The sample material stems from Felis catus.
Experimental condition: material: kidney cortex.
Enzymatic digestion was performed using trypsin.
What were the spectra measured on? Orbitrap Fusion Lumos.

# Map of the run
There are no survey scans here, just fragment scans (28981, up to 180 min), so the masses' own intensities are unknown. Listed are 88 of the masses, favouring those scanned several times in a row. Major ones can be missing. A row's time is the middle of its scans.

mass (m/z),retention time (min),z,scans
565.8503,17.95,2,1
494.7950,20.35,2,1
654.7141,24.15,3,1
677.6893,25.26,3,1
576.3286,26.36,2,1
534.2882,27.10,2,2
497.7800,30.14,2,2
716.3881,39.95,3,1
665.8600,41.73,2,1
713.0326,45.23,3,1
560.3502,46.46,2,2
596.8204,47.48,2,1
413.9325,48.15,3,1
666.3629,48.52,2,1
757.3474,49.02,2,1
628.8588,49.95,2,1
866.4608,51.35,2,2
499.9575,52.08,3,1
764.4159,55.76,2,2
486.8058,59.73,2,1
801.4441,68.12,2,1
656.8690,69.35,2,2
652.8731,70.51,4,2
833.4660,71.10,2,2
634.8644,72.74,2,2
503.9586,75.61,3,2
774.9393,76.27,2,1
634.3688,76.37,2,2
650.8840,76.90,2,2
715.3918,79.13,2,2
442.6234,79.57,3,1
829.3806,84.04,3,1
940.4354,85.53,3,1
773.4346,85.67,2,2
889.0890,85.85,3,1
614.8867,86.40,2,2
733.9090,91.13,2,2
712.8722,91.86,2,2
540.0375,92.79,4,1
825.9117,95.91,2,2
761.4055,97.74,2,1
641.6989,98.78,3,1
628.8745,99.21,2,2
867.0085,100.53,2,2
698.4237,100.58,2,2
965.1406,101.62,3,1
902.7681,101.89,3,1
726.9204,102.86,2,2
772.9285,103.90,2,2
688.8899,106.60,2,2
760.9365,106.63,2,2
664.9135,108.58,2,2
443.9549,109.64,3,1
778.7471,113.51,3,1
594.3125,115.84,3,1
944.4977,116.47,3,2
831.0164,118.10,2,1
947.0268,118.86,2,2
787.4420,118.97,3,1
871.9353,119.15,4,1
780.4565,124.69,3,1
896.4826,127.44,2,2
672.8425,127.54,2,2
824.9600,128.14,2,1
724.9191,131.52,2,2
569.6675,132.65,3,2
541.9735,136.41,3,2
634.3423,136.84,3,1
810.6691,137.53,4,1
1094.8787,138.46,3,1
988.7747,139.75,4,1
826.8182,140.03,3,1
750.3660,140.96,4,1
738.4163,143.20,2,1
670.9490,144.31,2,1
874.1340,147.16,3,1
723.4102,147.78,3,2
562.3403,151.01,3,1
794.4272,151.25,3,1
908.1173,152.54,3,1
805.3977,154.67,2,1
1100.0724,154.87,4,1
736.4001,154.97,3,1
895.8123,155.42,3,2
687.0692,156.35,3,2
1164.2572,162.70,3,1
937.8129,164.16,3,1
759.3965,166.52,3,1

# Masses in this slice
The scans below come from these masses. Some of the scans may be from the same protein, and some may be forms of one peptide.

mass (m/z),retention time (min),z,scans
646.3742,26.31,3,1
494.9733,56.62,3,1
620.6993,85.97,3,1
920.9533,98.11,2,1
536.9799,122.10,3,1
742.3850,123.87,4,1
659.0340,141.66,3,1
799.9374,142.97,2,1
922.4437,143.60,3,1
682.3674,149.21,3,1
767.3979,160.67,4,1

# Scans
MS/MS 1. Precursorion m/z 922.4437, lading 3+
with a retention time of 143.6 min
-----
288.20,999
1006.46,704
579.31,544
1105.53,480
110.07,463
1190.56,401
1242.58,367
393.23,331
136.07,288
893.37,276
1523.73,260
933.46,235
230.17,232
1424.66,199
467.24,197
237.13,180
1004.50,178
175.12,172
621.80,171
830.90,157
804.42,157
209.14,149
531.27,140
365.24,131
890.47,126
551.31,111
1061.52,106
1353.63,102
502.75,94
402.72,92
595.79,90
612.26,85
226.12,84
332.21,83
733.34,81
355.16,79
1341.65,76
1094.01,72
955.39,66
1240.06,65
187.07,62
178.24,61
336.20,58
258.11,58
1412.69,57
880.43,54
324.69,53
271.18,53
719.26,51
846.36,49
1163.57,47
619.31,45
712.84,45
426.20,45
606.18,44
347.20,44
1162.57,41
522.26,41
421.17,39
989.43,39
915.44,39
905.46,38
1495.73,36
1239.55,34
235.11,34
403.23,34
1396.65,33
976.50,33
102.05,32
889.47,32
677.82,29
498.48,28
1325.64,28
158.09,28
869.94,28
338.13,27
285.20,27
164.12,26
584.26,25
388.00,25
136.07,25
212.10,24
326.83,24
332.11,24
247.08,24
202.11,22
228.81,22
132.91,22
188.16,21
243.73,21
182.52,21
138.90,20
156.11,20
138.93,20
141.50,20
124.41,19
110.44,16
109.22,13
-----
Fragment matches: y1 +R at 175.12; y2 +I at 288.20; y3 +D at 403.23; y5 +SE at 619.31; y6 +N at 733.34; y7 +C(+57.02) at 893.37; y8 +L at 1006.46; y9 +V at 1105.53; y10 +H at 1242.58; y10++ at 621.80; y11 +V at 1341.65; y12 +A at 1412.69; y19++ at 1094.01; b1 +(+229.16)-Y at 393.23; b2 +W at 579.31; b4 +PQ at 804.42; b5 +E at 933.46; b6 +A at 1004.50; b7 +G at 1061.52; b8 +E at 1190.56; b9 +Y at 1353.63; b10 +A at 1424.66; b11 +V at 1523.73; b12++ +H at 830.90; b13++ +V at 880.43; b19++ at 1239.55; y1-NH3 at 158.09; y2-NH3 at 271.18; y8-NH3 at 989.43; a1 at 365.24; a2 at 551.31; a5 at 905.46; a6 at 976.50; a8 at 1162.57; a9 at 1325.64; a11 at 1495.73; internal GE at 187.07; internal VH-CO at 209.14; internal PQ at 226.12; internal YA at 235.11; internal VH at 237.13; internal QE at 258.11; internal SED at 332.11; internal VHV at 336.20; internal PQE at 355.16; internal AGEY at 421.17; internal PQEA at 426.20; internal PQEAGE at 612.26; E immonium at 102.05; H immonium at 110.07; Y immonium at 136.07; whole tag at 230.17; a8 13C at 1163.57; b19++ 13C at 1240.06
Potential peptides:
* (+229.16)-YWPQEAGEYAVHVLC(+57.02)NSEDIR [0.99]
From: Calponin-homology (CH) domain-containing protein (FLNA, A0ABI7VSR4)

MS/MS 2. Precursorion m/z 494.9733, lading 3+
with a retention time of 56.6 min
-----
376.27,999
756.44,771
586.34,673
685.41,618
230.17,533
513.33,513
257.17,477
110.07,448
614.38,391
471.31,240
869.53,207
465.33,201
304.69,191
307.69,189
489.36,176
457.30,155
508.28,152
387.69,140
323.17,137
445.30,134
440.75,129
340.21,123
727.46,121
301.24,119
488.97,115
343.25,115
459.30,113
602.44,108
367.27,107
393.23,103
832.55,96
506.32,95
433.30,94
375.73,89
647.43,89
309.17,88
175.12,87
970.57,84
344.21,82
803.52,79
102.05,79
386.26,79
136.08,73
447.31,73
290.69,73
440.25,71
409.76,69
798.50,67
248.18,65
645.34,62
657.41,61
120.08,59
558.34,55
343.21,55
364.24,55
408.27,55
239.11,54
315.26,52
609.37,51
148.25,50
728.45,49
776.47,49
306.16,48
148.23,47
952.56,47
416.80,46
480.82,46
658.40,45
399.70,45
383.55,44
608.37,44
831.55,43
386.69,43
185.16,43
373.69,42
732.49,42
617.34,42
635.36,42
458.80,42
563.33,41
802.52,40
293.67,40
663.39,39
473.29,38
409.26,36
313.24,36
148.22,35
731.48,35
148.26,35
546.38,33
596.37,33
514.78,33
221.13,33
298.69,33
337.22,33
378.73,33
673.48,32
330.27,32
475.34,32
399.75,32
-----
Fragment matches: y1 +K(+229.16) at 376.27; y2 +H at 513.33; y2++ at 257.17; y3 +T at 614.38; y3++ at 307.69; y4 +L at 727.46; y4++ at 364.24; y5 +A at 798.50; y5++ at 399.75; b1 +(+229.16)-N at 344.21; b2 +L at 457.30; b3 +E at 586.34; b4 +V at 685.41; b5 +A at 756.44; b6 +L at 869.53; b7 +T at 970.57; y3-H2O at 596.37; y3-H2O++ at 298.69; b7-H2O at 952.56; a3 at 558.34; a4 at 657.41; a5 at 728.45; prec-H2O+++ at 488.97; internal TH at 239.11; E immonium at 102.05; H immonium at 110.07; whole tag at 230.17
Potential peptides:
* (+229.16)-NLEVALTHK(+229.16) [0.99]
From: SH3 domain-containing protein (MIA3, A0ABI7W3I9)
Another precursor seems to contribute: (+229.16)-LQHAAELIK(+229.16) (3+), giving b2 at 471.31; y2 at 489.36; y3 at 602.44; b3 at 608.37; y4 at 731.48; y5 at 802.52

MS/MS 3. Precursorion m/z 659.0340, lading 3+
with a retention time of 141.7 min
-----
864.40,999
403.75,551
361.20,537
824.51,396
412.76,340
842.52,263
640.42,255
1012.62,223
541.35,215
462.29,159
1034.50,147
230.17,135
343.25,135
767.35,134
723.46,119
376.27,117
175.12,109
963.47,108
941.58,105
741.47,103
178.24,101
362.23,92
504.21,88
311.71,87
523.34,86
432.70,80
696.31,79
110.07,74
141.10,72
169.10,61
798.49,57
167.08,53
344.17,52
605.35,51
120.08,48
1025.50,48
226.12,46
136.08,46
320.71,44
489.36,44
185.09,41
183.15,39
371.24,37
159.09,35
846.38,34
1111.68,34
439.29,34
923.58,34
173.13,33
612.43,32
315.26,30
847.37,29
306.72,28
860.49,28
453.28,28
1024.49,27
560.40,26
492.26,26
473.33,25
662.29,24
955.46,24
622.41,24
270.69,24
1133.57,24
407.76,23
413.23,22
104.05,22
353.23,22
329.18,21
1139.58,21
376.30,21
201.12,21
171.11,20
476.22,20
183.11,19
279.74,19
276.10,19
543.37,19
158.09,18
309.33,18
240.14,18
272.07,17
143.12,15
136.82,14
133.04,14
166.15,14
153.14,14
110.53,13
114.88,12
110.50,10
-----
Fragment matches: y1 +R at 175.12; y2 +W at 361.20; y5 +GYD at 696.31; y6 +A at 767.35; y7 +P at 864.40; y7++ at 432.70; y8 +V at 963.47; y9 +A at 1034.50; y10 +V at 1133.57; b1 +(+229.16)-L at 343.25; b3 +PT at 541.35; b4 +V at 640.42; b5 +T at 741.47; b6 +T at 842.52; b7 +V at 941.58; b8 +A at 1012.62; b9 +V at 1111.68; y1-NH3 at 158.09; y2-NH3 at 344.17; y7-H2O at 846.38; y7-NH3 at 847.37; b3-H2O at 523.34; b4-H2O at 622.41; b5-H2O at 723.46; b6-H2O at 824.51; b7-H2O at 923.58; a1 at 315.26; a4 at 612.43; internal PA-CO at 141.10; internal VA-CO at 143.12; internal PA at 169.10; internal VA at 171.11; internal TV-CO at 173.13; internal TV-H2O at 183.11; internal TV at 201.12; internal PAG at 226.12; internal PAGYD at 504.21; Y immonium at 136.08; W immonium at 159.09; whole tag at 230.17
Potential peptides:
* (+229.16)-LPTVTTVAVPAGYDWR [0.99]
From: Alanine--glyoxylate aminotransferase (AGXT, P41689)

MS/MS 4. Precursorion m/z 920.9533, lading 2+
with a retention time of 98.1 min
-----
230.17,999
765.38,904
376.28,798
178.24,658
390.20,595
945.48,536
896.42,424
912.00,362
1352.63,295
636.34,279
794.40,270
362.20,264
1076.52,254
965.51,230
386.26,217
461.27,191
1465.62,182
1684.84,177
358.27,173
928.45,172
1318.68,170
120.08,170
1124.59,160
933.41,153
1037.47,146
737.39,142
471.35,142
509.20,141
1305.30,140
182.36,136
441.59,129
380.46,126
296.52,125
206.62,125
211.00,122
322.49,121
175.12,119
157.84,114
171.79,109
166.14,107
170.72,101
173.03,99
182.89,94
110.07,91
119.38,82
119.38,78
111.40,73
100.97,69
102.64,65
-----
Fragment matches: y1 +K(+229.16) at 376.28; y6 at 945.48; y7 +M at 1076.52; y9 +FE at 1352.63; b1 +(+229.16)-C(+57.02) at 390.20; b3 +VF at 636.34; b4 +E at 765.38; b5 +M at 896.42; b10 at 1465.62; y1-H2O at 358.27; y6-NH3 at 928.45; a1 at 362.20; a2 at 461.27; a4 at 737.39; F immonium at 120.08; whole tag at 230.17
Potential peptides:
* (+229.16)-C(+57.02)VFEMPNENDK(+229.16) [0.99]
From: Vesicle-associated membrane protein-associated protein A (VAPA, A0ABI7WAU4)

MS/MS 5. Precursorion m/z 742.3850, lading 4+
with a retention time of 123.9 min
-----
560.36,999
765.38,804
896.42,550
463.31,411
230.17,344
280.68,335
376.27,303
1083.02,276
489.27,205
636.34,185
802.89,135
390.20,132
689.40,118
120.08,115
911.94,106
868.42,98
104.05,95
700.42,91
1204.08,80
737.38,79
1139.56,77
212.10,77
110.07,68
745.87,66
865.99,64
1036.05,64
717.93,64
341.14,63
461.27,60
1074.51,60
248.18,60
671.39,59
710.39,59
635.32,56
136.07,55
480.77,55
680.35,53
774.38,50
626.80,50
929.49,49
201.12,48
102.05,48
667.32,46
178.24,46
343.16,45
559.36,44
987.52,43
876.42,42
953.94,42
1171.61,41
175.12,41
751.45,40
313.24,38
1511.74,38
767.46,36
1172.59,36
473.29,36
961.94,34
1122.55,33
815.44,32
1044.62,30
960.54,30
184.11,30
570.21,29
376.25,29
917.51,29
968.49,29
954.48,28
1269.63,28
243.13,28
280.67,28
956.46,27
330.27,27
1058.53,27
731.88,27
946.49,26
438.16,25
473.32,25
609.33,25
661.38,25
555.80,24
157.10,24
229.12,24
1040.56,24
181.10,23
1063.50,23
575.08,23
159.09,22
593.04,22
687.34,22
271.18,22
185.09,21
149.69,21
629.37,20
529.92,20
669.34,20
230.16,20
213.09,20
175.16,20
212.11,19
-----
Against scan 4, this peptide measures about 1125.62 Da heavier. Shared peaks include scan 4's b1, b3, b4, b5 and y1.
Fragment matches: y1 +K(+229.16) at 376.27; y2 +S at 463.31; y3 +P at 560.36; y3++ at 280.68; y4 +E at 689.40; y6 +DL at 917.51; y9++ +K(+229.16)LN at 751.45; y11++ +ND at 865.99; y13++ +NE at 987.52; y14++ +P at 1036.05; b1 +(+229.16)-C(+57.02) at 390.20; b2 +V at 489.27; b3 +F at 636.34; b4 +E at 765.38; b5 +M at 896.42; b11++ at 911.94; b12++ +L at 968.49; b14++ +ND at 1083.02; b15++ +L at 1139.56; b16++ +E at 1204.08; y4-H2O at 671.39; b14-NH3++ at 1074.51; a2 at 461.27; a4 at 737.38; a5 at 868.42; internal PS-CO at 157.10; internal PN-CO at 184.11; internal PS at 185.09; internal DL-CO at 201.12; internal PN at 212.10; internal DL at 229.12; internal LE at 243.13; internal PNE at 341.14; internal LND at 343.16; internal DK(+229.16) at 473.29; internal PNEND at 570.21; internal NDK(+229.16)L at 700.42; E immonium at 102.05; M immonium at 104.05; F immonium at 120.08; whole tag at 230.17
Potential peptides:
* (+229.16)-C(+57.02)VFEMPNENDK(+229.16)LNDLEPSK(+229.16) [0.99]
From: Vesicle-associated membrane protein-associated protein A (VAPA, A0ABI7WAU4)

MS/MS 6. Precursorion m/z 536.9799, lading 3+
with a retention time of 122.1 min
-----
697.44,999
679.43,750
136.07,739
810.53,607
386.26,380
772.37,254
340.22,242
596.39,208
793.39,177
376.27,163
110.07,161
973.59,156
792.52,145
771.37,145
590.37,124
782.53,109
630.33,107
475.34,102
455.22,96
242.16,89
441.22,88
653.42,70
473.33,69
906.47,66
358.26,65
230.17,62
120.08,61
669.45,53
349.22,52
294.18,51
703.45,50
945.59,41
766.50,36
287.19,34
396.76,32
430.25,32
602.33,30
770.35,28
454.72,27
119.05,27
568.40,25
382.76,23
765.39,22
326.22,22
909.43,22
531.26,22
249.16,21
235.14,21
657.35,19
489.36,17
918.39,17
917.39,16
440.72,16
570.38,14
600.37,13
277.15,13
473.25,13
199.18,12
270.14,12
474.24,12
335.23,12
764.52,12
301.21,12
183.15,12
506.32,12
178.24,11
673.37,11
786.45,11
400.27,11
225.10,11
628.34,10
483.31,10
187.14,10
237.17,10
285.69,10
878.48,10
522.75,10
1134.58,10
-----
Fragment matches: y1 +K(+229.16) at 376.27; y2 +V at 475.34; y3 +D at 590.37; y4 +I at 703.45; b2 +(+229.16)-EN(+0.98) at 474.24; b3 +G at 531.26; b4 +V at 630.33; b5 +Y at 793.39; b6 +L at 906.47; b8 +ID at 1134.58; y1-H2O at 358.26; a4 at 602.33; a5 at 765.39; a6 at 878.48; Y immonium at 136.07; whole tag at 230.17
Potential peptides:
* (+229.16)-EN(+0.98)GVYLIDVK(+229.16) [0.90]
From: Calponin-homology (CH) domain-containing protein (FLNA, A0ABI7VSR4)

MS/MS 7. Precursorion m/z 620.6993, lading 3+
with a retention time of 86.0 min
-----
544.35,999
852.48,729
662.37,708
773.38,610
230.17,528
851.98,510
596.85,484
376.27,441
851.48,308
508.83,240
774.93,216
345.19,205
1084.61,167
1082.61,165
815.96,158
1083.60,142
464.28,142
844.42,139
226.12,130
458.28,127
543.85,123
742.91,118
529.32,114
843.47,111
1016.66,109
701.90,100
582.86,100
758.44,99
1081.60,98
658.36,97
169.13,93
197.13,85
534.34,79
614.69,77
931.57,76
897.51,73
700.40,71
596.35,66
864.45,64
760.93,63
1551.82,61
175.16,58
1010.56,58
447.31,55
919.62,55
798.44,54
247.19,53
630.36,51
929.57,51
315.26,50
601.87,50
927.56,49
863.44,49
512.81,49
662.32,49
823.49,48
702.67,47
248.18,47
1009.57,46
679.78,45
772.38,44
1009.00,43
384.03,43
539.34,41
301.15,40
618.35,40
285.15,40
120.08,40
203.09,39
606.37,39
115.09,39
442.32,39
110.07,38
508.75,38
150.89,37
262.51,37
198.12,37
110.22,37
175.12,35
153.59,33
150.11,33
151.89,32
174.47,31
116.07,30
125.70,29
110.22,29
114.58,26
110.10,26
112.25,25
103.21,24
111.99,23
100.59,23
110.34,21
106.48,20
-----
Fragment matches: y1 +K(+229.16) at 376.27; y3 +WK(+229.16) at 919.62; y4 +P at 1016.66; y4++ at 508.83; y5++ +A at 544.35; y6++ +D at 601.87; y8++ +AE at 701.90; y9++ +L at 758.44; b1 +(+229.16)-D at 345.19; b2 +L at 458.28; b3 +A at 529.32; b4 +E at 658.36; b5 +D at 773.38; b6 +A at 844.42; b9++ +PWK(+229.16) at 742.91; a4 at 630.36; prec-H2O+++ at 614.69; whole tag at 230.17
Potential peptides:
* (+229.16)-DLAEDAPWK(+229.16)K(+229.16) [0.99]
From: Calponin-homology (CH) domain-containing protein (FLNA, A0ABI7VSR4)

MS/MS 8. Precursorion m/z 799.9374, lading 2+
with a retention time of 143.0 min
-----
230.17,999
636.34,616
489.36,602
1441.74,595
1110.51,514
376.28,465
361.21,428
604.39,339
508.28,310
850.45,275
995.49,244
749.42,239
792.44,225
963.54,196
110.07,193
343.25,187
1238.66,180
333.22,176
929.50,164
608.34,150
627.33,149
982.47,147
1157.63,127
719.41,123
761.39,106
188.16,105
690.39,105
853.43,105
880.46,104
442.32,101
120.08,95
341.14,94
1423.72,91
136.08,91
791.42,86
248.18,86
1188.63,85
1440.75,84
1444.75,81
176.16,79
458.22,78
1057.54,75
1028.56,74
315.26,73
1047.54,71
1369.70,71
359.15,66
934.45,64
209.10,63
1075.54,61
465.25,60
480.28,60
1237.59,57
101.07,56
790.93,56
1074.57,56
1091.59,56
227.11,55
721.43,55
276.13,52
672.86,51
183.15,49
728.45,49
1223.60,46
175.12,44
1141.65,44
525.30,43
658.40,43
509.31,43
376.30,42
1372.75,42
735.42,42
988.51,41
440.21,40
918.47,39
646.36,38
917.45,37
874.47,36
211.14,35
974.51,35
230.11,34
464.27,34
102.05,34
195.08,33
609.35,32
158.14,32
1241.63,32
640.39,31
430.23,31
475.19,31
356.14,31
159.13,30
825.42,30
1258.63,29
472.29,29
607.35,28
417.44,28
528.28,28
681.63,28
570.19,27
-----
Fragment matches: y1 +K(+229.16) at 376.28; y2 +I at 489.36; y3 +D at 604.39; y4 +D at 719.41; y5 +M at 850.45; y6 +I at 963.54; y7 +Q at 1091.59; y8 +F at 1238.66; b1 +(+229.16)-M at 361.21; b2 +F at 508.28; b3 +Q at 636.34; b4 +I at 749.42; b5 +M at 880.46; b6 +D at 995.49; b7 +D at 1110.51; b8 +I at 1223.60; y7-NH3 at 1074.57; a1 at 333.22; a2 at 480.28; a3 at 608.34; a4 at 721.43; prec-H2O++ at 790.93; prec-NH3++ at 791.42; internal FQ at 276.13; internal IMDD at 475.19; Q immonium at 101.07; F immonium at 120.08; whole tag at 230.17
Potential peptides:
* (+229.16)-MFQIMDDIK(+229.16) [0.99]
From: Alanine--glyoxylate aminotransferase (AGXT, P41689)

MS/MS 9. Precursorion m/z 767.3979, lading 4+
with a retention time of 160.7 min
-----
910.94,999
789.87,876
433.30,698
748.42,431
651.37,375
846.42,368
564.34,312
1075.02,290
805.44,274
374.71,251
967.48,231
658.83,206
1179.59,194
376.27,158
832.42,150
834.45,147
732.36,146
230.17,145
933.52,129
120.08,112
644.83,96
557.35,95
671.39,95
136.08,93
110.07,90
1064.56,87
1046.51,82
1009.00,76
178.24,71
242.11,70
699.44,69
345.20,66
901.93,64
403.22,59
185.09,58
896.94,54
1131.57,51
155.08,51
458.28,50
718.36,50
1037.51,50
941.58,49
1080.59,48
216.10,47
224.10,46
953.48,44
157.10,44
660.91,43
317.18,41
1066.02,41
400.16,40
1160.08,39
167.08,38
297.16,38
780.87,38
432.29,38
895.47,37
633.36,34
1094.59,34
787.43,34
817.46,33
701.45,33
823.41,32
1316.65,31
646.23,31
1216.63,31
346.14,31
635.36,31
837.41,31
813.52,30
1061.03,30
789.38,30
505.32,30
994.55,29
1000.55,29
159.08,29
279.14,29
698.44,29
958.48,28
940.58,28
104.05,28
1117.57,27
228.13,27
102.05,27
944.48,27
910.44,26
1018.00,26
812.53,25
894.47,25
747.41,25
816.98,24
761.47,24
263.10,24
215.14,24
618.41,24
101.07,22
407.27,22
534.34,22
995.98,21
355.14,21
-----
Fragment matches: y1 +K(+229.16) at 376.27; y2 +G at 433.30; y3 +M at 564.34; y4 +S at 651.37; y5 +P at 748.42; y5++ at 374.71; y6 +G at 805.44; y6++ at 403.22; y21+++ at 837.41; b1 +(+229.16)-D at 345.20; b2 +I at 458.28; b3 +V at 557.35; b4 +N at 671.39; b5 +Y at 834.45; b6 +V at 933.52; b7 +M at 1064.56; b8 +D at 1179.59; b9 +H at 1316.65; b9++ at 658.83; b10++ +F at 732.36; b11++ +D at 789.87; b12++ +I at 846.42; b13++ +E at 910.94; b14++ +I at 967.48; b15++ +T at 1018.00; b16++ +G at 1046.51; b17++ +G at 1075.02; b18++ +L at 1131.57; b19++ +G at 1160.08; y4-H2O at 633.36; y4-H2O++ at 317.18; y6-H2O at 787.43; b11-H2O++ at 780.87; b13-H2O++ at 901.93; b14-H2O++ at 958.48; b15-H2O++ at 1009.00; b16-H2O++ at 1037.51; b17-H2O++ at 1066.02; internal GP at 155.08; internal PS-CO at 157.10; internal TG at 159.08; internal PS-H2O at 167.08; internal PS at 185.09; internal IT at 215.14; internal TGG at 216.10; internal GPS-H2O at 224.10; internal GGL at 228.13; internal GPS at 242.11; internal FD at 263.10; internal DHF at 400.16; E immonium at 102.05; M immonium at 104.05; H immonium at 110.07; F immonium at 120.08; Y immonium at 136.08; whole tag at 230.17
Potential peptides:
* (+229.16)-DIVNYVMDHFDIEITGGLGPSMGK(+229.16) [0.99]
From: Alanine--glyoxylate aminotransferase (AGXT, P41689)

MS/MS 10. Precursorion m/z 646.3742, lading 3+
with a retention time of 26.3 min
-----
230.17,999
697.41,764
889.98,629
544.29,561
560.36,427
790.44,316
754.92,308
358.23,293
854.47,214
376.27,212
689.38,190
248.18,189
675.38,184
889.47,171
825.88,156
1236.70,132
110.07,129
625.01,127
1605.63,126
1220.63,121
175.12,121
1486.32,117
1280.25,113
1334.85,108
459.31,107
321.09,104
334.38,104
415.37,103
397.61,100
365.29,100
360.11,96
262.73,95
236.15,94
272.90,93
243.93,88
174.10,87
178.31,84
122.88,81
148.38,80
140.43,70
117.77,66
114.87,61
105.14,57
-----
Fragment matches: y1 +K(+229.16) at 376.27; y3 +PS at 560.36; y4++ +K(+229.16) at 459.31; y9++ at 697.41; y10++ +N(+0.98) at 754.92; y11++ +A at 790.44; b1 +(+229.16)-Q at 358.23; b3 +AN(+0.98) at 544.29; b9++ at 689.38; whole tag at 230.17
Potential peptides:
* (+229.16)-QAN(+0.98)GGAYQK(+229.16)PSK(+229.16) [0.99]
From: Syndecan (SDC1, A0ABI7X3H0)

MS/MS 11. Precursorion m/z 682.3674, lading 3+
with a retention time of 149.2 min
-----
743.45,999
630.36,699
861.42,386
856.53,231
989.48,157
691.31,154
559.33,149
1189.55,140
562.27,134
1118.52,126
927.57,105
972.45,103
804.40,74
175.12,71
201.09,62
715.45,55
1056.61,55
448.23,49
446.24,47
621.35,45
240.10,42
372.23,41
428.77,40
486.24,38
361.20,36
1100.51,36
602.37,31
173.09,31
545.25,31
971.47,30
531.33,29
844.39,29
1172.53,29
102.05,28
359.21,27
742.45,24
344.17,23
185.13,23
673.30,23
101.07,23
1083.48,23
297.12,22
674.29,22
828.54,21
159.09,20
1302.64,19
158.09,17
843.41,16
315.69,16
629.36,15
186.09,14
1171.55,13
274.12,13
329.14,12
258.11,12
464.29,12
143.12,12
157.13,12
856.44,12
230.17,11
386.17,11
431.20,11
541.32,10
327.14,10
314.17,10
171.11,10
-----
Fragment matches: y1 +R at 175.12; y2 +W at 361.20; y3 +S at 448.23; y4 +N at 562.27; y5 +E at 691.31; y6 +L at 804.40; y7 +G at 861.42; y8 +Q at 989.48; y9 +E at 1118.52; y10 +A at 1189.55; y11 +I at 1302.64; b1 +(+229.16)-E at 359.21; b2 +S at 446.24; b3 +L at 559.33; b4 +A at 630.36; b5 +L at 743.45; b6 +I at 856.53; b7 +A at 927.57; b8 +E at 1056.61; y1-NH3 at 158.09; y2-NH3 at 344.17; y3-NH3 at 431.20; y4-NH3 at 545.25; y5-H2O at 673.30; y5-NH3 at 674.29; y7-H2O at 843.41; y7-NH3 at 844.39; y8-H2O at 971.47; y8-NH3 at 972.45; y8-H2O++ at 486.24; y9-H2O at 1100.51; y10-H2O at 1171.55; y10-NH3 at 1172.53; b3-H2O at 541.32; a3 at 531.33; a4 at 602.37; a5 at 715.45; a6 at 828.54; internal GL-CO at 143.12; internal LA-CO at 157.13; internal GL at 171.11; internal AE-CO at 173.09; internal LA at 185.13; internal QG at 186.09; internal AE at 201.09; internal EQ-H2O at 240.10; internal EQ at 258.11; internal SW at 274.12; internal IAE at 314.17; internal AEQ at 329.14; internal AEQG at 386.17; Q immonium at 101.07; E immonium at 102.05; W immonium at 159.09; whole tag at 230.17
Potential peptides:
* (+229.16)-ESLALIAEQGLENSWR [0.99]
From: Alanine--glyoxylate aminotransferase (AGXT, P41689)

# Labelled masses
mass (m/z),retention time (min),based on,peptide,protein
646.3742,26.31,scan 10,(+229.16)-QAN(+0.98)GGAYQK(+229.16)PSK(+229.16),SDC1
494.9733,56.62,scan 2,(+229.16)-NLEVALTHK(+229.16),MIA3
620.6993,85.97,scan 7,(+229.16)-DLAEDAPWK(+229.16)K(+229.16),FLNA
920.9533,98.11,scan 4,(+229.16)-C(+57.02)VFEMPNENDK(+229.16),VAPA
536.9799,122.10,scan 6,(+229.16)-EN(+0.98)GVYLIDVK(+229.16),FLNA
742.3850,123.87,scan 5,(+229.16)-C(+57.02)VFEMPNENDK(+229.16)LNDLEPSK(+229.16),VAPA
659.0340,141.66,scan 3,(+229.16)-LPTVTTVAVPAGYDWR,AGXT
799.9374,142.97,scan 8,(+229.16)-MFQIMDDIK(+229.16),AGXT
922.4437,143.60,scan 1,(+229.16)-YWPQEAGEYAVHVLC(+57.02)NSEDIR,FLNA
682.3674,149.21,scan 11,(+229.16)-ESLALIAEQGLENSWR,AGXT
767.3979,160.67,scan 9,(+229.16)-DIVNYVMDHFDIEITGGLGPSMGK(+229.16),AGXT

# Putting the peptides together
- Scans 1, 6 and 7: 3 peptides of Calponin-homology (CH) domain-containing protein (FLNA, A0ABI7VSR4). These scans cover residues 34-43, 635-655 and 2396-2405 of its 2647 residues.
- Scans 3, 8, 9 and 11: 4 peptides of Alanine--glyoxylate aminotransferase (AGXT, P41689). These scans cover residues 75-83, 296-311 and 340-379 of its 414 residues.
- Scans 4 and 5: 2 peptides of Vesicle-associated membrane protein-associated protein A (VAPA, A0ABI7WAU4). These scans cover residues 128-146 of its 249 residues.